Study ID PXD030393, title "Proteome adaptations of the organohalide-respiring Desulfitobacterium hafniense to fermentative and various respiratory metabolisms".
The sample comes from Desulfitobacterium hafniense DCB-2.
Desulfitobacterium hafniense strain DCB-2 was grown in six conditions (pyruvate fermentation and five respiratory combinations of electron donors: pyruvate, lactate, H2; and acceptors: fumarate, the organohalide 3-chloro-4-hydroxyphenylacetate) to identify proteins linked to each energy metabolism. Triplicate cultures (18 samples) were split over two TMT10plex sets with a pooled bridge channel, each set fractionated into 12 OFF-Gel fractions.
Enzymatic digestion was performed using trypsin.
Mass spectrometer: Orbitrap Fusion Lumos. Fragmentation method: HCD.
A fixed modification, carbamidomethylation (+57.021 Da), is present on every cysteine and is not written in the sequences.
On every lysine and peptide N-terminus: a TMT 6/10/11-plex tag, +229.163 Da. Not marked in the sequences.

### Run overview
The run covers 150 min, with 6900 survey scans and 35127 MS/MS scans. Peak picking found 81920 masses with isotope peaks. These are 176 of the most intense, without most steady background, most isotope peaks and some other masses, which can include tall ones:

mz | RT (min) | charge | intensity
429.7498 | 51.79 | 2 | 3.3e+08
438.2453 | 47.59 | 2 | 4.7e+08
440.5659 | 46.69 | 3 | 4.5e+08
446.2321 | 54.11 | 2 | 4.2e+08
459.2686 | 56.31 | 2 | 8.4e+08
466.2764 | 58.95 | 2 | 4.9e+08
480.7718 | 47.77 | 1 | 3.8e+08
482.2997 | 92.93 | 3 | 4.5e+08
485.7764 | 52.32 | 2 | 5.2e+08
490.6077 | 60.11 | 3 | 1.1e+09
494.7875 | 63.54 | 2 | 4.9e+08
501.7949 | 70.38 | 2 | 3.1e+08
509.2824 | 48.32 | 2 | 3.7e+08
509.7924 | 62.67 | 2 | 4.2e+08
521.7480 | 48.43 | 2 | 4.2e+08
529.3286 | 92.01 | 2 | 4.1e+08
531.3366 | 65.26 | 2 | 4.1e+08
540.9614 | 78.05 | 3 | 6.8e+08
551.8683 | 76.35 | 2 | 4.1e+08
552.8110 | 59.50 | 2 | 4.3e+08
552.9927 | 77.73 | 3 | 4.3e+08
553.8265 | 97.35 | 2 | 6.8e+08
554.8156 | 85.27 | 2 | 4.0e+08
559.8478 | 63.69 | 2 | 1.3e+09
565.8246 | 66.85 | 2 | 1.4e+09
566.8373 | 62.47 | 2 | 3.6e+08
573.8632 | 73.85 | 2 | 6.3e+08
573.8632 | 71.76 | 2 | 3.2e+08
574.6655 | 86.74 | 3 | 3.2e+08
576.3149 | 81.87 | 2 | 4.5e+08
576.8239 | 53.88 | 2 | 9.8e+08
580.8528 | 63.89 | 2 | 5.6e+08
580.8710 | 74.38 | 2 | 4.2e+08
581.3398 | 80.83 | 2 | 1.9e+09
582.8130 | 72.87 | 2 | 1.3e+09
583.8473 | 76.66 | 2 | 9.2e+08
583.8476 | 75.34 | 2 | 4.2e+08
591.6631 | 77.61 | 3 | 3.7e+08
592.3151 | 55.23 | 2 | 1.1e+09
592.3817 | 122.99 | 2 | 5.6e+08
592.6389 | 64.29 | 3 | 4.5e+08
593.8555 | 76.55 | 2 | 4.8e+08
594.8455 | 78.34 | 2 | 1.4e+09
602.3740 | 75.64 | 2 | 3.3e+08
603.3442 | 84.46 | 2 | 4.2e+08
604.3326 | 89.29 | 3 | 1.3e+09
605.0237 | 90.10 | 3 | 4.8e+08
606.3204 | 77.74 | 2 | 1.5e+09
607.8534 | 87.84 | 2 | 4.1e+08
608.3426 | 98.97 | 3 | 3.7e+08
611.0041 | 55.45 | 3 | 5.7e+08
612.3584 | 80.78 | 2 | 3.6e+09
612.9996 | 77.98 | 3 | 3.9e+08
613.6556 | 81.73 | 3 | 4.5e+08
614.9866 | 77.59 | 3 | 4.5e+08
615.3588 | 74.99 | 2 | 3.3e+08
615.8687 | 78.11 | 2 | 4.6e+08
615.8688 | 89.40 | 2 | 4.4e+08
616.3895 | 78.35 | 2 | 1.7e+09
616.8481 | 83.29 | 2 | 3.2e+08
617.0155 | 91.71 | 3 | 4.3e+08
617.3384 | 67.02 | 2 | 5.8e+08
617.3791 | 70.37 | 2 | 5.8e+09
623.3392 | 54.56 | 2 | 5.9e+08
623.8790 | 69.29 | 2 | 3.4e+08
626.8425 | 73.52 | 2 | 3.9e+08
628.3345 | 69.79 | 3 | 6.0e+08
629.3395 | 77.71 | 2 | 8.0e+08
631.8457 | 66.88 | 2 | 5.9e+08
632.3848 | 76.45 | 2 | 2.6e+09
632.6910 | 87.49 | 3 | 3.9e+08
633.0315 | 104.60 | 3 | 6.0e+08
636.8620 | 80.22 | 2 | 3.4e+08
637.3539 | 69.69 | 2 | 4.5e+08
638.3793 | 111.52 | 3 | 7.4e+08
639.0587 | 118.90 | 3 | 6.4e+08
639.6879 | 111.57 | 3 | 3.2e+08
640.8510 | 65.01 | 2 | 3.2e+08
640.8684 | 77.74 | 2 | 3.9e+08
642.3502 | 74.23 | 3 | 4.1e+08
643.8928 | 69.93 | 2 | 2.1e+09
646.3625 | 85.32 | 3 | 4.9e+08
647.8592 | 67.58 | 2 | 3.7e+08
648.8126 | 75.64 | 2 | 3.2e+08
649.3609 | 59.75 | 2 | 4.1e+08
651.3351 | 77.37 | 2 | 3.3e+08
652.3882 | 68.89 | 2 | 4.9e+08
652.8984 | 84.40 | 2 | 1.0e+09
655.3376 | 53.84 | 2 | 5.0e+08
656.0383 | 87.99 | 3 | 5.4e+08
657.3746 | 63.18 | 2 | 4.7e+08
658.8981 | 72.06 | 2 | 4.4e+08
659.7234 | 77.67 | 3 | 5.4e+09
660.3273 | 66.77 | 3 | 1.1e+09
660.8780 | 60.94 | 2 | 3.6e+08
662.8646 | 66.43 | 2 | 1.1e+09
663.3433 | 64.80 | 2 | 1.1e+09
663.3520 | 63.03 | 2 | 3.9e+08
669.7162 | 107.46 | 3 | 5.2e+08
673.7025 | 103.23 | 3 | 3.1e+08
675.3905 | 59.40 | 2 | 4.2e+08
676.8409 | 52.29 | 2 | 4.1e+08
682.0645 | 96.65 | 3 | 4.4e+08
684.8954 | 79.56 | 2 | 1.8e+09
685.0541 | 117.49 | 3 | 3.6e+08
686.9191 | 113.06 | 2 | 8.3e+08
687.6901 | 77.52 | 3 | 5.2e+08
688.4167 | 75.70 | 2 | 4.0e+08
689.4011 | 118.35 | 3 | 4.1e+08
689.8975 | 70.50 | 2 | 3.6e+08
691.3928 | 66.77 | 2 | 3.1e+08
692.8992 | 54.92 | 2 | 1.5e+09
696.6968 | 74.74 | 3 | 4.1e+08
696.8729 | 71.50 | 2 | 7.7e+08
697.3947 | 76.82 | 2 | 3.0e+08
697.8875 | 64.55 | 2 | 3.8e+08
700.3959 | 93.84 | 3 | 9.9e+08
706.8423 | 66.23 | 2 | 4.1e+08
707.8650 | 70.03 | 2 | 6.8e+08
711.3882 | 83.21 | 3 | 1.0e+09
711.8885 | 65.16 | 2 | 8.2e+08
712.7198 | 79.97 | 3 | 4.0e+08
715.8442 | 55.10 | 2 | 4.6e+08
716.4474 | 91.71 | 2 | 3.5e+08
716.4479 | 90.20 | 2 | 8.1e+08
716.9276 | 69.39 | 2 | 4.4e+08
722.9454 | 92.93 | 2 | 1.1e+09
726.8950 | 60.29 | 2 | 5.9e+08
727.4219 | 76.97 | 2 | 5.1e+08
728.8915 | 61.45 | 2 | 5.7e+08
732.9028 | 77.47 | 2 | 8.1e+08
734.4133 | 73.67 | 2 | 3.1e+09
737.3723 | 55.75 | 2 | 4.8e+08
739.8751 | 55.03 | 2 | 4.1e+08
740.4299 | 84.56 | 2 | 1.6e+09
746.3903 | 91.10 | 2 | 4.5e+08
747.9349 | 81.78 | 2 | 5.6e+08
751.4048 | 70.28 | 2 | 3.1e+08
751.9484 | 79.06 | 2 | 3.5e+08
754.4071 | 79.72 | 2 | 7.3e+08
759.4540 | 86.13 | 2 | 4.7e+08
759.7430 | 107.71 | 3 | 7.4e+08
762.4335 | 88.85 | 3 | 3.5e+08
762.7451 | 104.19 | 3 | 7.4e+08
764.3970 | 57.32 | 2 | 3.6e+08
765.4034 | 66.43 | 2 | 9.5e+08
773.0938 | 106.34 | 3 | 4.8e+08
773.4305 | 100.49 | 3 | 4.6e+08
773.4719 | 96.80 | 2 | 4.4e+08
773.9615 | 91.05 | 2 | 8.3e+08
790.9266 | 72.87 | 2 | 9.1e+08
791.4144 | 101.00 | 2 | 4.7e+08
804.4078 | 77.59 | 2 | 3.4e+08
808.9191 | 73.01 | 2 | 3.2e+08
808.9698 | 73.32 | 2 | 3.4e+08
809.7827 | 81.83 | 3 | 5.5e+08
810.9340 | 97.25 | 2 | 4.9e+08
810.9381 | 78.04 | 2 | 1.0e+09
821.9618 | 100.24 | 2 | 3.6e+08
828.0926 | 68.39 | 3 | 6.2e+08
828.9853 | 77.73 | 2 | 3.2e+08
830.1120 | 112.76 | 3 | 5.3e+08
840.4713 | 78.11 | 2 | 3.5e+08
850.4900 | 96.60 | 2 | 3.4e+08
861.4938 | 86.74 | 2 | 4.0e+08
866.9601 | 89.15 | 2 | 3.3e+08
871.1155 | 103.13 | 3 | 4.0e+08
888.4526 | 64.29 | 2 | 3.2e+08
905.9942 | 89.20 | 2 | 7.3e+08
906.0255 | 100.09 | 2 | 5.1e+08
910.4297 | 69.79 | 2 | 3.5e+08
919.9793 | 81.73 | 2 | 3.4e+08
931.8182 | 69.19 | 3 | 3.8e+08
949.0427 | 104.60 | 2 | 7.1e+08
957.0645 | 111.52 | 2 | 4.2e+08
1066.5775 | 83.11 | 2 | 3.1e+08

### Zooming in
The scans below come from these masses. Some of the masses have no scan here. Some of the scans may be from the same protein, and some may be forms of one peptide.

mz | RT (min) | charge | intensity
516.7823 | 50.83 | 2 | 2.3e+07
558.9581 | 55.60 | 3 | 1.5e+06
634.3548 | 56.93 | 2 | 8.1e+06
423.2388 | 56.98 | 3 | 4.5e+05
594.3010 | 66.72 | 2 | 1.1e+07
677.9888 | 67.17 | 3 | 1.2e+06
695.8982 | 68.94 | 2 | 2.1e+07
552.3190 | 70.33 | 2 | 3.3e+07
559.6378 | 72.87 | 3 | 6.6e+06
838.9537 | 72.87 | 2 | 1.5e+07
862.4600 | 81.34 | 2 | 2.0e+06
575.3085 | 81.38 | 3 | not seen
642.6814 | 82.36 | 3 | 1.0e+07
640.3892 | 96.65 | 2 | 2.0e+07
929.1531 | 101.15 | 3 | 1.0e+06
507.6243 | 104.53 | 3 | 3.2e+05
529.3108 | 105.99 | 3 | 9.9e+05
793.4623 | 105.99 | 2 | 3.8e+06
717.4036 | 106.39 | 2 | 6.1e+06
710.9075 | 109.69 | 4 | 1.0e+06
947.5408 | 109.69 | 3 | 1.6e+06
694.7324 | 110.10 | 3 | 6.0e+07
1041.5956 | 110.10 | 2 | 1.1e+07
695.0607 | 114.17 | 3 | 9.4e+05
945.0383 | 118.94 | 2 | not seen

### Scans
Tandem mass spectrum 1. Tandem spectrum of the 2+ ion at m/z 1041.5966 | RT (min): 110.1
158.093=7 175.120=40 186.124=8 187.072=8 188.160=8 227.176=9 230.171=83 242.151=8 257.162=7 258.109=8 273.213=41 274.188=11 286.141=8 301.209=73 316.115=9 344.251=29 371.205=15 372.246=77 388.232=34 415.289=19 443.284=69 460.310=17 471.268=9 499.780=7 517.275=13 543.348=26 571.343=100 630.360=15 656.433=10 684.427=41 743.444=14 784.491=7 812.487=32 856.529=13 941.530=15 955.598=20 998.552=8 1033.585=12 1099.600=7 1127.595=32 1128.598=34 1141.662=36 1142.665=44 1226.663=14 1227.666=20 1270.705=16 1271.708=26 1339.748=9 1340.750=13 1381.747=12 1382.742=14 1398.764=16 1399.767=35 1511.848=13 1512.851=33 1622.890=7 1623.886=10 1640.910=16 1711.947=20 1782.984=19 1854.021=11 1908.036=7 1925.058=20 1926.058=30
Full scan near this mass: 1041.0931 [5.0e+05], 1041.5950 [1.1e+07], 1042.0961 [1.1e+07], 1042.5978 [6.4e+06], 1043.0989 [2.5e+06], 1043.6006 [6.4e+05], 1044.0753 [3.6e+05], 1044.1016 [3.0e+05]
Possible identities:
  AAAQLQEGEVLLLENVR (99%)
Source protein: Phosphoglycerate kinase (pgk, B8FXW2)
Annotation: y1-NH3 (158.09), y1 (175.12), internal EG (187.07), internal LL (227.18), tag ion (230.17), internal QL (242.15), y2-NH3 (257.16), internal QE (258.11), a1 (273.21), y2 (274.19), internal GEV (286.14), b1 (301.21), internal EGE (316.12), a2 (344.25), y3-NH3 (371.21), b2 (372.25), y3 (388.23), a3 (415.29), b3 (443.28), y4 (517.28), a4 (543.35), b4 (571.34), y5 (630.36), a5 (656.43), b5 (684.43), y6 (743.44), a6 (784.49), b6 (812.49), y7 (856.53), b7 (941.53), y8 (955.60), b8 (998.55), a9 (1099.60), b9 (1127.60), b9 iso1 (1128.60), y10 (1141.66), y10 iso1 (1142.67), b10 (1226.66), b10 iso1 (1227.67), y11 (1270.71), b11 (1339.75), b11 iso1 (1340.75), y12-NH3 (1381.75), y12-NH3 iso1 (1382.74), y12 (1398.76), y13 (1511.85), y14-NH3 (1622.89), y14-NH3 iso1 (1623.89)

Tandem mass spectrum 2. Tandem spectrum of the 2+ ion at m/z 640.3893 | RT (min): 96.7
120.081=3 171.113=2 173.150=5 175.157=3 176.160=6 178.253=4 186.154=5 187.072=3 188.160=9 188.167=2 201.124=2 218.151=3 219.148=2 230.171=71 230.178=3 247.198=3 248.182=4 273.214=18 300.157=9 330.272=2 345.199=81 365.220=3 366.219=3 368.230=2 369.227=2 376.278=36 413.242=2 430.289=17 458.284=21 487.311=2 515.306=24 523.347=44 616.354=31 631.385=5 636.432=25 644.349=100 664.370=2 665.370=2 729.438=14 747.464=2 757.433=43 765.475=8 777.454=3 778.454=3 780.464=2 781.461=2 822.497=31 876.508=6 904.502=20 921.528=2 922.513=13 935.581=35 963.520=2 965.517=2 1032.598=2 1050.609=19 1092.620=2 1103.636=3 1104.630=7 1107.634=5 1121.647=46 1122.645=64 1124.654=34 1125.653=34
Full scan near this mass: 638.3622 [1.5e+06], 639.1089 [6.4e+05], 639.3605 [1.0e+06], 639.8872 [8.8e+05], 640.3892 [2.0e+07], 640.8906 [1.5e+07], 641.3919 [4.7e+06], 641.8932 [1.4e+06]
Possible identities:
  DLGEIFK (99%)
Source protein: Putative RNA methylase (Dhaf_3242, B8G1K8)
Annotation: F immonium (120.08), internal LG (171.11), internal GE (187.07), tag ion (230.17), internal LGE (300.16), b1 (345.20), y1 (376.28), internal LGEI (413.24), a2 (430.29), b2 (458.28), a3 (487.31), b3 (515.31), y2 (523.35), a4 (616.35), parent-H2O^2+ (631.39), y3 (636.43), b4 (644.35), a5 (729.44), y4-H2O (747.46), b5 (757.43), y4 (765.48), y5 (822.50), a6 (876.51), b6 (904.50), y6 (935.58)

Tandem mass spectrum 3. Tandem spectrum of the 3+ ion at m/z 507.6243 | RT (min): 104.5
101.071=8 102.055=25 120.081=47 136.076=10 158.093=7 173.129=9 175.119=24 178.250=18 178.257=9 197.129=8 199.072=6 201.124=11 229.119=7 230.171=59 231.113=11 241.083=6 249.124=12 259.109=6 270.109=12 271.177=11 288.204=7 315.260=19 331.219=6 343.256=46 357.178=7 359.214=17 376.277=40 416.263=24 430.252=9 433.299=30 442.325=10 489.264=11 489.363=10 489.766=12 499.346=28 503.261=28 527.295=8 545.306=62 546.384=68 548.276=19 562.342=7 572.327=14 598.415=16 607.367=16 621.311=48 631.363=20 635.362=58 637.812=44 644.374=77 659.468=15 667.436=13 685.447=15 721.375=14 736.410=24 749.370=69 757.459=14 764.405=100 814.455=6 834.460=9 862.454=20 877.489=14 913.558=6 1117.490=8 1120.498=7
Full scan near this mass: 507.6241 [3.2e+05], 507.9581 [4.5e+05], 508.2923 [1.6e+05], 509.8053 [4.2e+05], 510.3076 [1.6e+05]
Possible identities:
  IYEEIVEQIR (99%)
Source protein: GntR domain protein (Dhaf_3404, B8FPJ0)
Annotation: Q immonium (101.07), E immonium (102.06), Y immonium (136.08), y1-NH3 (158.09), y1 (175.12), tag ion (230.17), y2-NH3 (271.18), y2 (288.20), a1 (315.26), b1 (343.26), internal VEQ (357.18), y3 (416.26), y4-H2O (527.30), y4 (545.31), a3 (607.37), b3 (635.36), y5 (644.37), a4 (736.41), y6 (757.46), b4 (764.41), b5 (877.49)

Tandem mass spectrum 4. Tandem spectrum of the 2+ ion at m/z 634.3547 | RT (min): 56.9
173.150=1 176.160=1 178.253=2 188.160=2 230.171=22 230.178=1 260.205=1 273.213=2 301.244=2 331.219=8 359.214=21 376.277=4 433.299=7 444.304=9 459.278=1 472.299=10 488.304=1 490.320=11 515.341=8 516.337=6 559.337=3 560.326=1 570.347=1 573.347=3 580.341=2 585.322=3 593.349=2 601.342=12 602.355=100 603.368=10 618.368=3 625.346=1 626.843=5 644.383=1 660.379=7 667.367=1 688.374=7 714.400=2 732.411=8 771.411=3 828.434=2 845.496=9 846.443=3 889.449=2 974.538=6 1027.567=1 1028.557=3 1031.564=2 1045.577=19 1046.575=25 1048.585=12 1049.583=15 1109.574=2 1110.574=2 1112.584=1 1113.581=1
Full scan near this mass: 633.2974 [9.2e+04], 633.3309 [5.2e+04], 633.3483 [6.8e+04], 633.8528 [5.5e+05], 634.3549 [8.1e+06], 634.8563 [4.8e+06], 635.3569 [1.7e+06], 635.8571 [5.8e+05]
Possible identities:
  EIESM(ox)GK (99%)
Source protein: Phosphoglycerate kinase (pgk, B8FXW2)
Annotation: tag ion (230.17), a1 (331.22), b1 (359.21), y1 (376.28), y2 (433.30), a2 (444.30), b2 (472.30), y3-CH4SO (516.34), a3 (573.35), b3 (601.34), parent-CH4SO^2+ (602.36), y4-CH4SO (603.37), parent-H2O^2+ (625.35), a4 (660.38), y4 (667.37), b4 (688.37), y5-CH4SO (732.41), b5-CH4SO (771.41), b6-CH4SO (828.43), y6-CH4SO (845.50)

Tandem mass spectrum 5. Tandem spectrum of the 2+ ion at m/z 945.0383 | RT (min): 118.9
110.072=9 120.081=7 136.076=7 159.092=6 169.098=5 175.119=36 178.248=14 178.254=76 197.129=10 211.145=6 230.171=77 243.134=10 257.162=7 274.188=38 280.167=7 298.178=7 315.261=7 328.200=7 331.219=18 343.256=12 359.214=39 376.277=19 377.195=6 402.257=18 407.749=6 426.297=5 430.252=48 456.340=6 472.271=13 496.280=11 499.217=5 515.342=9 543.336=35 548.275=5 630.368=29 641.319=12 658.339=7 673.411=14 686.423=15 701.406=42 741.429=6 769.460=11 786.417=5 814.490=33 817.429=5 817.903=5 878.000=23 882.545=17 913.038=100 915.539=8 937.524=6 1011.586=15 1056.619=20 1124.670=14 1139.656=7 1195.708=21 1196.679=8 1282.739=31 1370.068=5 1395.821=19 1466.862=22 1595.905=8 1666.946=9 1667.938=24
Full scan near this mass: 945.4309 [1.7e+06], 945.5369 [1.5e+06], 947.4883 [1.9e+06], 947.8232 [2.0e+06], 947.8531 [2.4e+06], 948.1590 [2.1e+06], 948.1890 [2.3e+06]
Possible identities:
  EALSALELM(ox)GLLEVR (99%)
Source protein: GntR domain protein (Dhaf_3404, B8FPJ0)
Annotation: y1 (175.12), tag ion (230.17), y2-NH3 (257.16), y2 (274.19), a1 (331.22), b1 (359.21), a2 (402.26), b2 (430.25), a3 (515.34), b3 (543.34), b4 (630.37), a5 (673.41), y6 (686.42), b5 (701.41), y7-CH4SO (769.46), b6 (814.49), y8-CH4SO (882.55), parent-CH4SO^2+ (913.04), y9-CH4SO (1011.59), b8 (1056.62), y10-CH4SO (1124.67), b9-CH4SO (1139.66), y11-CH4SO (1195.71), b10-CH4SO (1196.68), y12-CH4SO (1282.74), y13-CH4SO (1395.82), y14-CH4SO (1466.86)

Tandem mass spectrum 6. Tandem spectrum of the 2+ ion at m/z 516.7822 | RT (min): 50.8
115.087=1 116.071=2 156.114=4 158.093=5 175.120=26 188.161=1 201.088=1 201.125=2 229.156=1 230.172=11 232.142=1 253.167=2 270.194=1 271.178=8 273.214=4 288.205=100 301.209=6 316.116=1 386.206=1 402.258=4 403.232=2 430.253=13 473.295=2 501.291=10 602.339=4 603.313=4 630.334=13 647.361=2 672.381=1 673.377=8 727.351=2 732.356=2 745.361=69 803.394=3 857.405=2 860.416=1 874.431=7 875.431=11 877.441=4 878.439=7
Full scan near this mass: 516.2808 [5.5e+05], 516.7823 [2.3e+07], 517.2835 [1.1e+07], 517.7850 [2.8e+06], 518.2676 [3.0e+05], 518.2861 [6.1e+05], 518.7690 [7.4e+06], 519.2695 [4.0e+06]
Possible identities:
  AEAEDIR (99%)
Source protein: GntR domain protein (Dhaf_3404, B8FPJ0)
Annotation: y1-NH3 (158.09), y1 (175.12), internal EA (201.09), tag ion (230.17), y2-H2O (270.19), y2-NH3 (271.18), a1 (273.21), y2 (288.21), b1 (301.21), internal AED (316.12), y3-NH3 (386.21), a2 (402.26), y3 (403.23), b2 (430.25), a3 (473.30), b3 (501.29), a4 (602.34), y5 (603.31), b4 (630.33), b5-H2O (727.35), y6 (732.36), b5 (745.36)

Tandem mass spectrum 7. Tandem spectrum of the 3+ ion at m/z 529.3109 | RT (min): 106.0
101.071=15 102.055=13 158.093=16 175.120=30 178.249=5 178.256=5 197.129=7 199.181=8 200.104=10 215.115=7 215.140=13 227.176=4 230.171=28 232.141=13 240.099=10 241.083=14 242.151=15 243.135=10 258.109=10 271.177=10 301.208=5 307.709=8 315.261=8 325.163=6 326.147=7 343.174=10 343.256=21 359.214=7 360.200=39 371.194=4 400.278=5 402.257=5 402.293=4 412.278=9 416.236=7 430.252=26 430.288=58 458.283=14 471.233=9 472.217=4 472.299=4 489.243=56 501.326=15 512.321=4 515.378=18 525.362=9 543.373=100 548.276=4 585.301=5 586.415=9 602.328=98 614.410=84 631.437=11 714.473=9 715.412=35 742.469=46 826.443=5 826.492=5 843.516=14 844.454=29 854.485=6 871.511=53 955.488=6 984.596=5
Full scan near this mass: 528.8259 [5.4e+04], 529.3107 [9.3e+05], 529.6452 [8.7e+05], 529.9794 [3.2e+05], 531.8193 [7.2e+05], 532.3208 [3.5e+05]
Possible identities:
  LSLAQEILEQGR (99%)
Source protein: Phosphoglycerate kinase (pgk, B8FXW2)
Annotation: Q immonium (101.07), E immonium (102.06), y1-NH3 (158.09), y1 (175.12), internal IL-CO (199.18), internal AQ (200.10), y2-NH3 (215.12), internal EI-CO (215.14), internal IL (227.18), tag ion (230.17), y2 (232.14), internal QE-H2O (240.10), internal EI (243.14), internal QE (258.11), a1 (315.26), y3-NH3 (343.17), b1 (343.26), y3 (360.20), internal QEI (371.19), a2 (402.29), b2-H2O (412.28), b2 (430.29), y4-H2O (471.23), y4-NH3 (472.22), y4 (489.24), a3 (515.38), b3-H2O (525.36), b3 (543.37), y5-NH3 (585.30), a4 (586.42), y5 (602.33), b4 (614.41), a5 (714.47), y6 (715.41), b5 (742.47), y7-H2O (826.44), a6 (843.52), y7 (844.45), b6-NH3 (854.49), b6 (871.51), y8-NH3 (955.49), b7 (984.60)

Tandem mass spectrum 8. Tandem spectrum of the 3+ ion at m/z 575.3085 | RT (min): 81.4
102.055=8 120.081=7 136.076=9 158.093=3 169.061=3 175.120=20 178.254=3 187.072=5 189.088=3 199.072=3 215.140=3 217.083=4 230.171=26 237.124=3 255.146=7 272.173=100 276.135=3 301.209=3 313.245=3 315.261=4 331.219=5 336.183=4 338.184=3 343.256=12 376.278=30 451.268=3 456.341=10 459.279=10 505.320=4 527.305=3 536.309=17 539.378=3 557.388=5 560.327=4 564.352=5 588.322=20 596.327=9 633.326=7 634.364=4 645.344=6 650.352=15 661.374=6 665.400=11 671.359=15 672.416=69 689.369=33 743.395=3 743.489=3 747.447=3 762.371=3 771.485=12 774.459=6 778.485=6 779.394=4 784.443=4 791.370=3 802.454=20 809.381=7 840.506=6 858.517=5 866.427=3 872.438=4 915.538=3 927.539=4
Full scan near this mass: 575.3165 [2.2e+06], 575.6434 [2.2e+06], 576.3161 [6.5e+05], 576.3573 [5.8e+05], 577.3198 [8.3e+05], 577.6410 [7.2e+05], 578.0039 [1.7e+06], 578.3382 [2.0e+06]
Possible identities:
  TQETLLGTYTDPR (99%)
Source protein: HipA-like C-terminal domain-containing protein (Dhaf_4948, B8G0K5)
Annotation: E immonium (102.06), Y immonium (136.08), y1-NH3 (158.09), y1 (175.12), internal TD-CO (189.09), internal TD-H2O (199.07), internal TL (215.14), internal TD (217.08), tag ion (230.17), y2-NH3 (255.15), y2 (272.17), b1 (331.22), b2 (459.28), a3 (560.33), b3 (588.32), y11^2+ (633.33), a4 (661.37), b4-H2O (671.36), b4 (689.37), a5 (774.46), b5-H2O (784.44), y7-H2O (791.37), b5 (802.45), y7 (809.38), b6 (915.54)
Likely interfering peptide: LLTDVSSENCK [z=3] - y1 (376.28), b2 (456.34), y2 (536.31), b3 (557.39), y3 (650.35), b4 (672.42), b5 (771.49), y4 (779.39), b6 (858.52), y5 (866.43)

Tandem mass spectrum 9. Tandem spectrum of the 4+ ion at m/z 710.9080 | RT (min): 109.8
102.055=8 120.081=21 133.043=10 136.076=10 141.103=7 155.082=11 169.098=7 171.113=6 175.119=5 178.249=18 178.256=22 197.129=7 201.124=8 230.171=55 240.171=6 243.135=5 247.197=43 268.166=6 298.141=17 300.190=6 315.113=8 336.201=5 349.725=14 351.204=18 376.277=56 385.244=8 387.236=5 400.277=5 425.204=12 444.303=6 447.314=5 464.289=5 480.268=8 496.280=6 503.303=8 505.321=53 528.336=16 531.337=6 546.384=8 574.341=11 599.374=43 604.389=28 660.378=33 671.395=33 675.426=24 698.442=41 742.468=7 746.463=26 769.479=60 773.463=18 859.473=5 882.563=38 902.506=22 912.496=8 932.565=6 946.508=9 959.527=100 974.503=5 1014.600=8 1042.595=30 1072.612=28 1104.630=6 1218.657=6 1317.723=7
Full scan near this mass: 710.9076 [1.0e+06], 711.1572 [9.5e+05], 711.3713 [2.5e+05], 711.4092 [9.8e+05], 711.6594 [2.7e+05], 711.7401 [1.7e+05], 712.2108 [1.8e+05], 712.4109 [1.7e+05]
Possible identities:
  VAQAVALCPGLTIVGGGDSVAAVEK (99%)
Source protein: Phosphoglycerate kinase (pgk, B8FXW2)
Annotation: E immonium (102.06), C(cam) immonium (133.04), tag ion (230.17), internal PGL (268.17), internal CPG (315.11), y1 (376.28), internal GLTI (385.24), b2 (400.28), y2 (505.32), b3 (528.34), b4 (599.37), y3 (604.39), y4 (675.43), b5 (698.44), y5 (746.46), b6 (769.48), b7 (882.56), y7 (932.57), a8 (1014.60), b8 (1042.60), y11 (1218.66), y12 (1317.72)

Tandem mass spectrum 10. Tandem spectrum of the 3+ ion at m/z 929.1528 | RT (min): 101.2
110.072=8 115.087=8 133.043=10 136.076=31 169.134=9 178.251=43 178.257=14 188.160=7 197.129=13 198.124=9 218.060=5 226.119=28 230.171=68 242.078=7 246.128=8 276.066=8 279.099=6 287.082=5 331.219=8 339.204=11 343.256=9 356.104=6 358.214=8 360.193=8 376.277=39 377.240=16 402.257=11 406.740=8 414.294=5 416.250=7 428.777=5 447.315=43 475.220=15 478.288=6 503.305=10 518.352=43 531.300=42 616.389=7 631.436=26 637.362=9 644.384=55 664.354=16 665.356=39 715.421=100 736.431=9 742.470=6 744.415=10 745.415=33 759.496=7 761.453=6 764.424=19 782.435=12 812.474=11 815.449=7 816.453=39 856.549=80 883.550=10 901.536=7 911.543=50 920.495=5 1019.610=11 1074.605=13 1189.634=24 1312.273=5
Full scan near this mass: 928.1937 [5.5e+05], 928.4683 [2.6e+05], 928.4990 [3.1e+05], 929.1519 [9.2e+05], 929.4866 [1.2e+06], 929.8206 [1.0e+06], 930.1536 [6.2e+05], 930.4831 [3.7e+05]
Possible identities:
  TAEIAPVYDCGSCLYPQLAAK (99%)
Source protein: HipA-like C-terminal domain-containing protein (Dhaf_4948, B8G0K5)
Annotation: C(cam) immonium (133.04), Y immonium (136.08), internal PV-CO (169.13), internal PV (197.13), internal PQ-CO (198.12), internal CG (218.06), internal PQ (226.12), tag ion (230.17), internal DC (276.07), internal YD (279.10), b1 (331.22), internal PQL (339.20), internal PVY (360.19), y1 (376.28), b2 (402.26), y6^2+ (428.78), y2 (447.32), internal PVYD (475.22), a3 (503.31), y3 (518.35), b3 (531.30), a4 (616.39), y4 (631.44), b4 (644.38), b5 (715.42), y5-NH3 (742.47), y5 (759.50), b6 (812.47), y6 (856.55), a7 (883.55), b7 (911.54), y7 (1019.61), b8 (1074.61), b9 (1189.63)

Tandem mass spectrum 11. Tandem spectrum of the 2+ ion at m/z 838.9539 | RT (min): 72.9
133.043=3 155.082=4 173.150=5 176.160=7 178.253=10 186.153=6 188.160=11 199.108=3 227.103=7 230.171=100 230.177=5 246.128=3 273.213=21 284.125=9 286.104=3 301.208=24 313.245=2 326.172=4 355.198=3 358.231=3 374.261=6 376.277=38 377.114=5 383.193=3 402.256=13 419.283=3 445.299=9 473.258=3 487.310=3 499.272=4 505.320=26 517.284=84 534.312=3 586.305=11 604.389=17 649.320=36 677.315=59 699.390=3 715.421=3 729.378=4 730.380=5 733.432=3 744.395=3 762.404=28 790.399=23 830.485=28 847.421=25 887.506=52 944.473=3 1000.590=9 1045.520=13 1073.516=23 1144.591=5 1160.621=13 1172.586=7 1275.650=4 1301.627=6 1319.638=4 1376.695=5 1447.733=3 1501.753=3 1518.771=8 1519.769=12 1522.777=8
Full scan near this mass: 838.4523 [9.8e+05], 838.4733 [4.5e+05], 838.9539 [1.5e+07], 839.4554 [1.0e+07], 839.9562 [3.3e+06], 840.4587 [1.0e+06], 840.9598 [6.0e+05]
Possible identities:
  ATDCIGPEVEK (99%)
Source protein: Phosphoglycerate kinase (pgk, B8FXW2)
Annotation: C(cam) immonium (133.04), internal GP (155.08), internal PE-CO (199.11), internal PE (227.10), tag ion (230.17), a1 (273.21), internal GPE (284.13), b1 (301.21), internal PEV (326.17), a2 (374.26), y1 (376.28), internal TDC (377.11), internal GPEV (383.19), b2 (402.26), y2-H2O (487.31), b3-H2O (499.27), y2 (505.32), b3 (517.28), y3 (604.39), a4 (649.32), b4 (677.32), y4-H2O (715.42), y4 (733.43), a5 (762.40), b5 (790.40), y5 (830.49), b6 (847.42), y6 (887.51), b7 (944.47), y7 (1000.59), a8 (1045.52), b8 (1073.52), a9 (1144.59), y8 (1160.62), b9 (1172.59), y9 (1275.65), b10 (1301.63), y10 (1376.70)

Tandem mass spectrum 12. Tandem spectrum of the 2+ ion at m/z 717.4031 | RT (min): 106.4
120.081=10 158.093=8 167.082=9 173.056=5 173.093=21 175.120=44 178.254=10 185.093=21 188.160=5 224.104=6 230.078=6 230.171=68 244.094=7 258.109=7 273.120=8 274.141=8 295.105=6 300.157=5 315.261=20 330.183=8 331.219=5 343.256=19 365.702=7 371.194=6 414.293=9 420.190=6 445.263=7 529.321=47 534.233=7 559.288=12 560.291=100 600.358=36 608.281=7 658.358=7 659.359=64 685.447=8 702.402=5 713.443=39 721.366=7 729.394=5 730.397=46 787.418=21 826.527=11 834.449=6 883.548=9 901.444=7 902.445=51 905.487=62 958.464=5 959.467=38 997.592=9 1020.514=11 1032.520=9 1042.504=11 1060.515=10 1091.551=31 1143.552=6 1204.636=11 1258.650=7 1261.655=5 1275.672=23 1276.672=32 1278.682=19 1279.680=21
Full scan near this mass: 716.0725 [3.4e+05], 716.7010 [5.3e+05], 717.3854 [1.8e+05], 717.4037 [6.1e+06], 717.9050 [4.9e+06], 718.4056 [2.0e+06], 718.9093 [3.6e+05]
Possible identities:
  IADALLGNFDR (99%)
Source protein: HipA-like C-terminal domain-containing protein (Dhaf_4948, B8G0K5)
Annotation: F immonium (120.08), y1-NH3 (158.09), y1 (175.12), tag ion (230.17), internal ADA (258.11), y2-NH3 (273.12), internal DAL (300.16), a1 (315.26), b1 (343.26), internal ADAL (371.19), b2 (414.29), y3-NH3 (420.19), b3 (529.32), y4-NH3 (534.23), b4 (600.36), y5 (608.28), a5 (685.45), b5 (713.44), y6 (721.37), b6 (826.53), y7 (834.45), b7 (883.55), y8 (905.49), b8 (997.59), y9 (1020.51), y10 (1091.55)

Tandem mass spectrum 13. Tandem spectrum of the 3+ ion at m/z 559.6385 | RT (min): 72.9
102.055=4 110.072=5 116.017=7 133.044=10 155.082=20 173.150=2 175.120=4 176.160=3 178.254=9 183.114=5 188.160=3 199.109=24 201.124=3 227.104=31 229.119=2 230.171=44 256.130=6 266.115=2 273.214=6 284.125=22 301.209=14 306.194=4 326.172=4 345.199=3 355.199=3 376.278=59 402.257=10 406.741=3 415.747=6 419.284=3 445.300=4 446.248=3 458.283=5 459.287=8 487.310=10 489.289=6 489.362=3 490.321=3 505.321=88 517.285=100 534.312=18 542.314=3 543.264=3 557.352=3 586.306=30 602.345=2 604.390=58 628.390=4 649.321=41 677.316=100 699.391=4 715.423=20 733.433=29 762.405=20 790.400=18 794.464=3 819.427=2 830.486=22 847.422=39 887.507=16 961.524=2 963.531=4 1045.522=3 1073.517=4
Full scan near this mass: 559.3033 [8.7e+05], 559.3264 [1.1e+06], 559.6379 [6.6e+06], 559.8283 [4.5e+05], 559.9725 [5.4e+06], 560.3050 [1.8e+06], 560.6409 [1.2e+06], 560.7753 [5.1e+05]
The same neutral mass as scan 11, in a different charge state and at about the same time. Shared peaks include that scan's b6, b8, y1, y2, y3, y4, y5 and y6.
Possible identities:
  ATDCIGPEVEK (99%)
Source protein: Phosphoglycerate kinase (pgk, B8FXW2)
Annotation: E immonium (102.06), C(cam) immonium (133.04), internal GP (155.08), internal PE-CO (199.11), internal EV-CO (201.12), internal PE (227.10), internal EV (229.12), tag ion (230.17), internal GPE-H2O (266.12), a1 (273.21), internal GPE (284.13), b1 (301.21), internal PEV (326.17), y1 (376.28), b2 (402.26), y5-H2O^2+ (406.74), y5^2+ (415.75), y2-H2O (487.31), a3 (489.29), y2 (505.32), b3 (517.29), y3 (604.39), a4 (649.32), b4 (677.32), y4-H2O (715.42), y4 (733.43), a5 (762.41), b5 (790.40), a6 (819.43), y5 (830.49), b6 (847.42), y6 (887.51), a8 (1045.52), b8 (1073.52)

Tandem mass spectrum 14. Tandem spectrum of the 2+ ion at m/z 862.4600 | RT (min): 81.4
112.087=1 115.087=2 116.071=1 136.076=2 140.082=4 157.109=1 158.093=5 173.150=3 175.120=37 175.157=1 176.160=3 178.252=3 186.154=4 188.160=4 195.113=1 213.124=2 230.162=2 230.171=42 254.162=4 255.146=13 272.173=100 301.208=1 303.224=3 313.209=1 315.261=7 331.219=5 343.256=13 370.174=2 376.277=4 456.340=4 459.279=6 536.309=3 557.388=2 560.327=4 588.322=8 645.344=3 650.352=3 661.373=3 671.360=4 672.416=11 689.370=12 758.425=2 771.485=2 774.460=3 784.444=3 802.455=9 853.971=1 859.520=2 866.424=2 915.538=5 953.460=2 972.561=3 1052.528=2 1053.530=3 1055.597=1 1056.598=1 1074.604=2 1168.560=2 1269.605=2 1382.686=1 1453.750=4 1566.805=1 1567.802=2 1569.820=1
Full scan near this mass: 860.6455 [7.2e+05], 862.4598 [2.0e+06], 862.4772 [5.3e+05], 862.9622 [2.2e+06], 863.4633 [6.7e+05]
Same neutral mass as scan 8, in a different charge state and at about the same time. The peaks in common include that scan's b1, b2, b3, b4, b5, b6, y1 and y2.
Possible identities:
  TQETLLGTYTDPR (99%)
Source protein: HipA-like C-terminal domain-containing protein (Dhaf_4948, B8G0K5)
Annotation: R-NH3 immonium (112.09), Y immonium (136.08), y1-H2O (157.11), y1-NH3 (158.09), y1 (175.12), tag ion (230.17), y2-H2O (254.16), y2-NH3 (255.15), y2 (272.17), a1 (303.22), b1 (331.22), y3-NH3 (370.17), b2 (459.28), a3 (560.33), b3 (588.32), a4 (661.37), b4-H2O (671.36), b4 (689.37), a5 (774.46), b5-H2O (784.44), b5 (802.46), b6 (915.54), b7 (972.56), b8-H2O (1055.60), b8-H2O iso1 (1056.60)

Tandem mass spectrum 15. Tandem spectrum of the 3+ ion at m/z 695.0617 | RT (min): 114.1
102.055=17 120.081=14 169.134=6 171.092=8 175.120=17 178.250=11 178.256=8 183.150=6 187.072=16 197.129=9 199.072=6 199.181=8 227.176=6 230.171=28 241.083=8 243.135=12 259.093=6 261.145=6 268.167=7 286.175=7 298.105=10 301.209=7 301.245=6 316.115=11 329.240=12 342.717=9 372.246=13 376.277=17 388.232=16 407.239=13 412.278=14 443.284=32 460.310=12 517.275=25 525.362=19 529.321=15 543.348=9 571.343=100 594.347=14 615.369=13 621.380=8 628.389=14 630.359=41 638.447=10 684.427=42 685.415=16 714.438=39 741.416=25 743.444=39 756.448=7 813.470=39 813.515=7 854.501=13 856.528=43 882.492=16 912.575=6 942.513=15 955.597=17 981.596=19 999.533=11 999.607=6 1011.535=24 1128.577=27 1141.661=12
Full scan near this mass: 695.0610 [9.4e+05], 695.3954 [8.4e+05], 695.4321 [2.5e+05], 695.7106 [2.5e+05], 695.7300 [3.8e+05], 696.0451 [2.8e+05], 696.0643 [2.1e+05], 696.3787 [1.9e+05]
Against scan 1, this peptide measures about 0.98 Da heavier. The peaks in common include scan 1's y1, y3, y4, y5, y6, y7, y8 and y10. Moved by the same mass: scan 1's b6 to 813.47, b7 to 942.51, b8 to 999.53, b9 to 1128.58.
Possible identities:
  AAAQLQ(deam)EGEVLLLENVR (99%)
Source protein: Phosphoglycerate kinase (pgk, B8FXW2)
Annotation: E immonium (102.06), y1 (175.12), internal EG (187.07), internal LL-CO (199.18), internal LL (227.18), tag ion (230.17), internal Q(deam)E-H2O (241.08), internal LQ(deam) (243.14), internal Q(deam)E (259.09), internal Q(deam)EG-H2O (298.11), b1 (301.21), internal Q(deam)EG (316.12), b2 (372.25), y3 (388.23), b3 (443.28), y4 (517.28), a4 (543.35), b4 (571.34), y5 (630.36), b5 (684.43), y6 (743.44), b6 (813.47), y7 (856.53), b7 (942.51), y8 (955.60), b8 (999.53), b9 (1128.58), y10 (1141.66)

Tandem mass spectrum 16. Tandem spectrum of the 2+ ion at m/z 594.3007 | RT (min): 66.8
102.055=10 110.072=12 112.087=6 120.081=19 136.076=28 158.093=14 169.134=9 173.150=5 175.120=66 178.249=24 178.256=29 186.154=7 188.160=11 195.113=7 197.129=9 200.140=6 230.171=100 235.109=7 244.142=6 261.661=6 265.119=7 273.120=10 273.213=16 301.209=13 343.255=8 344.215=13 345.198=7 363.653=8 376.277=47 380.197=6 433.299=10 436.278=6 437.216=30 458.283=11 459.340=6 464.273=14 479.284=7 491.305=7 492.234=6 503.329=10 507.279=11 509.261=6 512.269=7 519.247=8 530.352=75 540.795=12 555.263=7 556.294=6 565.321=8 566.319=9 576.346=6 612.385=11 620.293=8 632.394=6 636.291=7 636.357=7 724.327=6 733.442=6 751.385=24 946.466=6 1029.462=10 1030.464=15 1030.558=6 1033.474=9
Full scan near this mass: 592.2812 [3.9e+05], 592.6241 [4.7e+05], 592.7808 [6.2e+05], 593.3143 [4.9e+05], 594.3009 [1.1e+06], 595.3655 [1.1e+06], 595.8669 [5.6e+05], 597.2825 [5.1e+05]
Possible identities:
  AYTADFDR (98%)
Source protein: Transcriptional regulator, ArsR family (Dhaf_0925, B8FYA1)
Annotation: R-NH3 immonium (112.09), F immonium (120.08), Y immonium (136.08), y1-NH3 (158.09), y1 (175.12), tag ion (230.17), y2-NH3 (273.12), a1 (273.21), b1 (301.21), a2 (436.28), y3 (437.22), b2 (464.27), b3 (565.32), b4 (636.36), y6 (724.33), b5 (751.39)

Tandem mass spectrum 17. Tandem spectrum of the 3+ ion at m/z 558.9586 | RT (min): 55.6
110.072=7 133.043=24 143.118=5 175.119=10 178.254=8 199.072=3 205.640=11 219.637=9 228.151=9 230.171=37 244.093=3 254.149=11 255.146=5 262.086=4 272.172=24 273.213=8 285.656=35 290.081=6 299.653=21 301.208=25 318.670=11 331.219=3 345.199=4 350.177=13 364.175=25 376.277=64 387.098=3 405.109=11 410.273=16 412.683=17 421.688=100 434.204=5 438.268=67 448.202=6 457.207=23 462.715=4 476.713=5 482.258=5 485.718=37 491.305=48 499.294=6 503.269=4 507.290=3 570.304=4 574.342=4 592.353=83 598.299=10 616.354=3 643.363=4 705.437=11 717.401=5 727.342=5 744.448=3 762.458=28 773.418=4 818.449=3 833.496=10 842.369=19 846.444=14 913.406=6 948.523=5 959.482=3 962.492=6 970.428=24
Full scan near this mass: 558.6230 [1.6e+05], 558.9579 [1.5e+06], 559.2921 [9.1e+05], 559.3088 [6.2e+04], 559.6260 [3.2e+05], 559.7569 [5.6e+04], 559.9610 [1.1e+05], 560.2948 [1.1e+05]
Possible identities:
  AHCEDAGLTDK (99%)
Source protein: Putative RNA methylase (Dhaf_3242, B8G1K8)
Annotation: H immonium (110.07), C(cam) immonium (133.04), b2^2+ (219.64), tag ion (230.17), internal DAG (244.09), internal CE-CO (262.09), a1 (273.21), internal CE (290.08), b3^2+ (299.65), b1 (301.21), b4^2+ (364.18), y1 (376.28), internal CED-H2O (387.10), internal CED (405.11), a2 (410.27), b5-H2O^2+ (412.68), b5^2+ (421.69), b2 (438.27), b6-H2O^2+ (448.20), b6^2+ (457.21), b7-H2O^2+ (476.71), b7^2+ (485.72), y2 (491.31), a3 (570.30), y3-H2O (574.34), y3 (592.35), b3 (598.30), y4 (705.44), b4 (727.34), y5-H2O (744.45), y5 (762.46), y6 (833.50), b5 (842.37), b6 (913.41), y7 (948.52), b7 (970.43)

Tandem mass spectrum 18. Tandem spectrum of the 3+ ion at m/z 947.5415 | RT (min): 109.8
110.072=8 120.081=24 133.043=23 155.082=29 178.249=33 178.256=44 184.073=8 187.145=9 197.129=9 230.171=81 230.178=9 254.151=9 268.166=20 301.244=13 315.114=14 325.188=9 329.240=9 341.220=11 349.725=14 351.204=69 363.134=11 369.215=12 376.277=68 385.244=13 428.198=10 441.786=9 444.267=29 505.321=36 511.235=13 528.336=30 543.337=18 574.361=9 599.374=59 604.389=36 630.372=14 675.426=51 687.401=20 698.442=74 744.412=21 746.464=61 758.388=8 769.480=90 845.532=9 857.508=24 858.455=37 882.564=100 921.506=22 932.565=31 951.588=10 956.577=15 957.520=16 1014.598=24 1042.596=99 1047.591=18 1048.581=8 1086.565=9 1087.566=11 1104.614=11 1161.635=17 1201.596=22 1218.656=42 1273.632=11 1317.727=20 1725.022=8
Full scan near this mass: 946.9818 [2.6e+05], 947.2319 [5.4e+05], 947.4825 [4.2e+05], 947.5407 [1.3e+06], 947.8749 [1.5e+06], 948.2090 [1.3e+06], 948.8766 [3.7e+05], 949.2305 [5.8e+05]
Same neutral mass as scan 9, in a different charge state and at about the same time. The peaks in common include that scan's y1, y2, y3, y4, y5, y7, y11 and y12.
Possible identities:
  VAQAVALCPGLTIVGGGDSVAAVEK (99%)
Source protein: Phosphoglycerate kinase (pgk, B8FXW2)
Annotation: C(cam) immonium (133.04), internal PG (155.08), tag ion (230.17), internal PGL (268.17), a1 (301.24), internal CPG (315.11), b1 (329.24), internal VAAV (341.22), internal PGLT (369.22), y1 (376.28), internal GLTI (385.24), internal LCPG (428.20), y2 (505.32), b3 (528.34), b4 (599.37), y3 (604.39), y4 (675.43), b5 (698.44), y5 (746.46), b6 (769.48), y6 (845.53), b7 (882.56), y7 (932.57), a8 (1014.60), b8 (1042.60), y8 (1047.59), y9 (1104.61), y10 (1161.64), y11 (1218.66), y12 (1317.73)

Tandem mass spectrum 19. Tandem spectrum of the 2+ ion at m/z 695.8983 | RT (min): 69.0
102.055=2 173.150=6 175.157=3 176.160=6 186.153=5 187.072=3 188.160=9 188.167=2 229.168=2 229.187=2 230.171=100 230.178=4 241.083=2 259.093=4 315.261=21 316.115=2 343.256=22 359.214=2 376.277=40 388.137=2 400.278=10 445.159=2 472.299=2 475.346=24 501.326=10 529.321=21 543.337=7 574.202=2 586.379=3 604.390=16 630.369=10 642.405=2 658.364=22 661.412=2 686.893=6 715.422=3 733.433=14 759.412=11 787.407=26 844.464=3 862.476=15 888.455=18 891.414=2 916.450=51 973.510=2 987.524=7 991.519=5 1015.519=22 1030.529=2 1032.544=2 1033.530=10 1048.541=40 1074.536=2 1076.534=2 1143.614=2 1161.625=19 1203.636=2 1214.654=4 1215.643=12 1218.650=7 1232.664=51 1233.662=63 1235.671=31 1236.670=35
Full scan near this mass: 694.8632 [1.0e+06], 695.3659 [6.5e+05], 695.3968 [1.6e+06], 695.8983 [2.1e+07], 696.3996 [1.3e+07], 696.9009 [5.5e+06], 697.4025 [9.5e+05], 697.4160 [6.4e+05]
Possible identities:
  LGEEEEVK (99%)
Source protein: Putative RNA methylase (Dhaf_3242, B8G1K8)
Annotation: E immonium (102.06), internal GE (187.07), tag ion (230.17), internal EE-H2O (241.08), internal EE (259.09), a1 (315.26), internal GEE (316.12), b1 (343.26), y1 (376.28), internal EEE (388.14), b2 (400.28), internal GEEE (445.16), y2 (475.35), a3 (501.33), b3 (529.32), y3-H2O (586.38), y3 (604.39), a4 (630.37), b4 (658.36), parent-H2O^2+ (686.89), y4-H2O (715.42), y4 (733.43), a5 (759.41), b5 (787.41), y5-H2O (844.46), y5 (862.48), a6 (888.46), b6 (916.45), y6-H2O (973.51), a7 (987.52), y6 (991.52), b7 (1015.52), y7-H2O (1030.53), y7 (1048.54)

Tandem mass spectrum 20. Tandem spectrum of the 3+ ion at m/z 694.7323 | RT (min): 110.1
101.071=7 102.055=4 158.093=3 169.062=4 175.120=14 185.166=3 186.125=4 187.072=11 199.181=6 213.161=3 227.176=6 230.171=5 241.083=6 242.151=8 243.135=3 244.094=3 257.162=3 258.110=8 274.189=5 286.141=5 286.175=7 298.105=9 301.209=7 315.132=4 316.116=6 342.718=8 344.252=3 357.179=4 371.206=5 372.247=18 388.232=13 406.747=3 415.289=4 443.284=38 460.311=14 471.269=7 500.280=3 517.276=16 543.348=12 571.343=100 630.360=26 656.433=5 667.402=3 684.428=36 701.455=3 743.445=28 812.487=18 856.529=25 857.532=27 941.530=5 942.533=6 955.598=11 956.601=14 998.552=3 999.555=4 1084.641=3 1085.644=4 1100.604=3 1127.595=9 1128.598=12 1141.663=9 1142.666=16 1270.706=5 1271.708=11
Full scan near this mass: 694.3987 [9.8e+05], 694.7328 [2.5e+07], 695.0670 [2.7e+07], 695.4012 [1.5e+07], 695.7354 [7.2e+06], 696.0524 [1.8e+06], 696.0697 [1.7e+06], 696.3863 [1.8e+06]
The same neutral mass as scan 1, in a different charge state and at about the same time. Recurring here: that scan's y3, y4, y5, y6, y7, y8, y10 and y11.
Possible identities:
  AAAQLQEGEVLLLENVR (99%)
Source protein: Phosphoglycerate kinase (pgk, B8FXW2)
Annotation: Q immonium (101.07), E immonium (102.06), y1-NH3 (158.09), internal EG-H2O (169.06), y1 (175.12), internal VL-CO (185.17), internal EG (187.07), internal LL-CO (199.18), internal VL (213.16), internal LL (227.18), tag ion (230.17), internal QL (242.15), internal LE (243.14), internal EN (244.09), y2-NH3 (257.16), internal QE (258.11), y2 (274.19), internal GEV (286.14), internal EGE-H2O (298.11), b1 (301.21), internal QEG (315.13), internal EGE (316.12), a2 (344.25), internal LEN (357.18), y3-NH3 (371.21), b2 (372.25), y3 (388.23), a3 (415.29), b3 (443.28), y4 (517.28), a4 (543.35), b4 (571.34), y5 (630.36), a5 (656.43), b5-NH3 (667.40), b5 (684.43), y6 (743.45), b6 (812.49), y7 (856.53), y7 iso1 (857.53), b7 (941.53), b7 iso1 (942.53), y8 (955.60), y8 iso1 (956.60), b8 (998.55), b8 iso1 (999.56), y9 (1084.64), b9 (1127.60), b9 iso1 (1128.60), y10 (1141.66), y11 (1270.71)

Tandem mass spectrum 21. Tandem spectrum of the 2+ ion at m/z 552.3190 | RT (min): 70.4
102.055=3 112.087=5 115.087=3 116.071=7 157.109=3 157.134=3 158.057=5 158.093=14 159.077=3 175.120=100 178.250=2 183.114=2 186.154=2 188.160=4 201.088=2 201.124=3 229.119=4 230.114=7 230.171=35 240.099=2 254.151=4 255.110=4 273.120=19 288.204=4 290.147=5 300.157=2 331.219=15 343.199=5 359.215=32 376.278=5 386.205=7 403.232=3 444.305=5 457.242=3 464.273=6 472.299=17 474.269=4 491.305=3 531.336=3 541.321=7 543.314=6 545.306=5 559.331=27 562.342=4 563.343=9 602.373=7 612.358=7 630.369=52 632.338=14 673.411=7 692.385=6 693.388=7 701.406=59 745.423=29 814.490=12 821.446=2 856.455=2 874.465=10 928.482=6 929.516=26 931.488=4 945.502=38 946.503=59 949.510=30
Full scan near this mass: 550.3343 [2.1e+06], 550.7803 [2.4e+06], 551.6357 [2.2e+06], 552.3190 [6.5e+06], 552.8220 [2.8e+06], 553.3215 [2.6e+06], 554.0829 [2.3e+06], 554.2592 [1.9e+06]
Possible identities:
  ELSAALDR (99%)
Source protein: GntR domain protein (Dhaf_3404, B8FPJ0)
Annotation: E immonium (102.06), R-NH3 immonium (112.09), y1-H2O (157.11), y1-NH3 (158.09), internal SA (159.08), y1 (175.12), internal LS-H2O (183.11), internal LS (201.12), internal LD (229.12), internal SAA (230.11), tag ion (230.17), y2-NH3 (273.12), y2 (290.15), internal ALD (300.16), a1 (331.22), internal LSAA (343.20), b1 (359.22), y3-NH3 (386.21), y3 (403.23), a2 (444.31), y4-NH3 (457.24), b2 (472.30), y4 (474.27), a3 (531.34), b3-H2O (541.32), parent-H2O^2+ (543.31), y5 (545.31), b3 (559.33), a4 (602.37), b4-H2O (612.36), b4 (630.37), y6 (632.34), a5 (673.41), b5 (701.41), y7 (745.42), b6 (814.49), b7 (929.52)

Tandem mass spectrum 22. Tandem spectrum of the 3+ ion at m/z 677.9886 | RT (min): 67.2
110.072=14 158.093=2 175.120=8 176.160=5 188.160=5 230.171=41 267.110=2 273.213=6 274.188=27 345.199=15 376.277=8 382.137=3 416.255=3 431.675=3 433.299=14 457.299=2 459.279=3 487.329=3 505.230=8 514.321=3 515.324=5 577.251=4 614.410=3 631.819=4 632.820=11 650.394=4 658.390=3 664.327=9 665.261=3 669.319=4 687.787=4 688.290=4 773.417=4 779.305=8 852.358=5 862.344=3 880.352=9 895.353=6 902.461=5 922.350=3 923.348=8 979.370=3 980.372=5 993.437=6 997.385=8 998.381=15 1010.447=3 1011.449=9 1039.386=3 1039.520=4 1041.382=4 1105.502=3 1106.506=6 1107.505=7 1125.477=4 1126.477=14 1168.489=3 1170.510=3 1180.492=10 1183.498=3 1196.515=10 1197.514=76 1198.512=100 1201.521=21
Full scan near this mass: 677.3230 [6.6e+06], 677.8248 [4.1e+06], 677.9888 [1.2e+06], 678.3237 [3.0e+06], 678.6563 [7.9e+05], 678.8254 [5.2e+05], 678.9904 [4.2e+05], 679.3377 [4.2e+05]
Possible identities:
  CDCNTIHEDVVADVR (98%)
Source protein: Transcriptional regulator, ArsR family (Dhaf_0925, B8FYA1)
Annotation: H immonium (110.07), y1-NH3 (158.09), y1 (175.12), tag ion (230.17), y2 (274.19), b2 (505.23), y6 (658.39), b3 (665.26), b9^2+ (687.79), b9^2+ iso1 (688.29), y7 (773.42), b4 (779.31), a5 (852.36), b5-H2O (862.34), b5 (880.35), y8 (902.46), b6 (993.44), y9 (1039.52)

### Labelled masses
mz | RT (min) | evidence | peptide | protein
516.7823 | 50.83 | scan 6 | AEAEDIR | GntR domain protein (B8FPJ0)
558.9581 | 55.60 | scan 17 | AHCEDAGLTDK | Putative RNA methylase (B8G1K8)
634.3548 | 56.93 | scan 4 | EIESM(ox)GK | pgk
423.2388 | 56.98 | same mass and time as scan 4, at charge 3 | EIESM(ox)GK | pgk
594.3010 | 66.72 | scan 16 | AYTADFDR | Transcriptional regulator, ArsR family (B8FYA1)
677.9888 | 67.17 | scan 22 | CDCNTIHEDVVADVR | Transcriptional regulator, ArsR family (B8FYA1)
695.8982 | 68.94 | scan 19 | LGEEEEVK | Putative RNA methylase (B8G1K8)
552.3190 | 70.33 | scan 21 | ELSAALDR | GntR domain protein (B8FPJ0)
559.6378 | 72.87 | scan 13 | ATDCIGPEVEK | pgk
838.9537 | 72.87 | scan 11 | ATDCIGPEVEK | pgk
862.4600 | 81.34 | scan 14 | TQETLLGTYTDPR | HipA-like C-terminal domain-containing protein (B8G0K5)
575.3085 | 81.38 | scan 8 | TQETLLGTYTDPR | HipA-like C-terminal domain-containing protein (B8G0K5)
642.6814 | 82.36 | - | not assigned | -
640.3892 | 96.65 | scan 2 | DLGEIFK | Putative RNA methylase (B8G1K8)
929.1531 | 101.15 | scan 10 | TAEIAPVYDCGSCLYPQLAAK | HipA-like C-terminal domain-containing protein (B8G0K5)
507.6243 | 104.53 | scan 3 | IYEEIVEQIR | GntR domain protein (B8FPJ0)
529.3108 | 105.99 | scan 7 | LSLAQEILEQGR | pgk
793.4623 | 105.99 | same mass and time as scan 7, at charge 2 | LSLAQEILEQGR | pgk
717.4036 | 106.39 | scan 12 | IADALLGNFDR | HipA-like C-terminal domain-containing protein (B8G0K5)
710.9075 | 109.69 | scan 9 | VAQAVALCPGLTIVGGGDSVAAVEK | pgk
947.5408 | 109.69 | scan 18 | VAQAVALCPGLTIVGGGDSVAAVEK | pgk
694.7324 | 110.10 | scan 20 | AAAQLQEGEVLLLENVR | pgk
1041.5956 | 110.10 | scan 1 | AAAQLQEGEVLLLENVR | pgk
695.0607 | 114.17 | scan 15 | AAAQLQ(deam)EGEVLLLENVR | pgk
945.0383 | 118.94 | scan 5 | EALSALELM(ox)GLLEVR | GntR domain protein (B8FPJ0)

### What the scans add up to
- Scans 1, 4, 7, 9, 11, 13, 15, 18 and 20: 5 peptides of Phosphoglycerate kinase (pgk, B8FXW2). These scans cover residues 93-120, 176-182, 245-256 and 336-360 of its 395 residues.
- Scans 2, 17 and 19: 3 peptides of Putative RNA methylase (Dhaf_3242, B8G1K8). These scans cover residues 270-280, 310-317 and 322-328 of its 382 residues.
- Scans 3, 5, 6 and 21: 4 peptides of GntR domain protein (Dhaf_3404, B8FPJ0). These scans cover residues 11-20, 53-67 and 119-133 of its 245 residues.
- Scans 8, 10, 12 and 14: 3 peptides of HipA-like C-terminal domain-containing protein (Dhaf_4948, B8G0K5). These scans cover residues 69-81, 149-159 and 174-194 of its 314 residues.
- Scans 16 and 22: 2 peptides of Transcriptional regulator, ArsR family (Dhaf_0925, B8FYA1). These scans cover residues 3-25 of its 122 residues.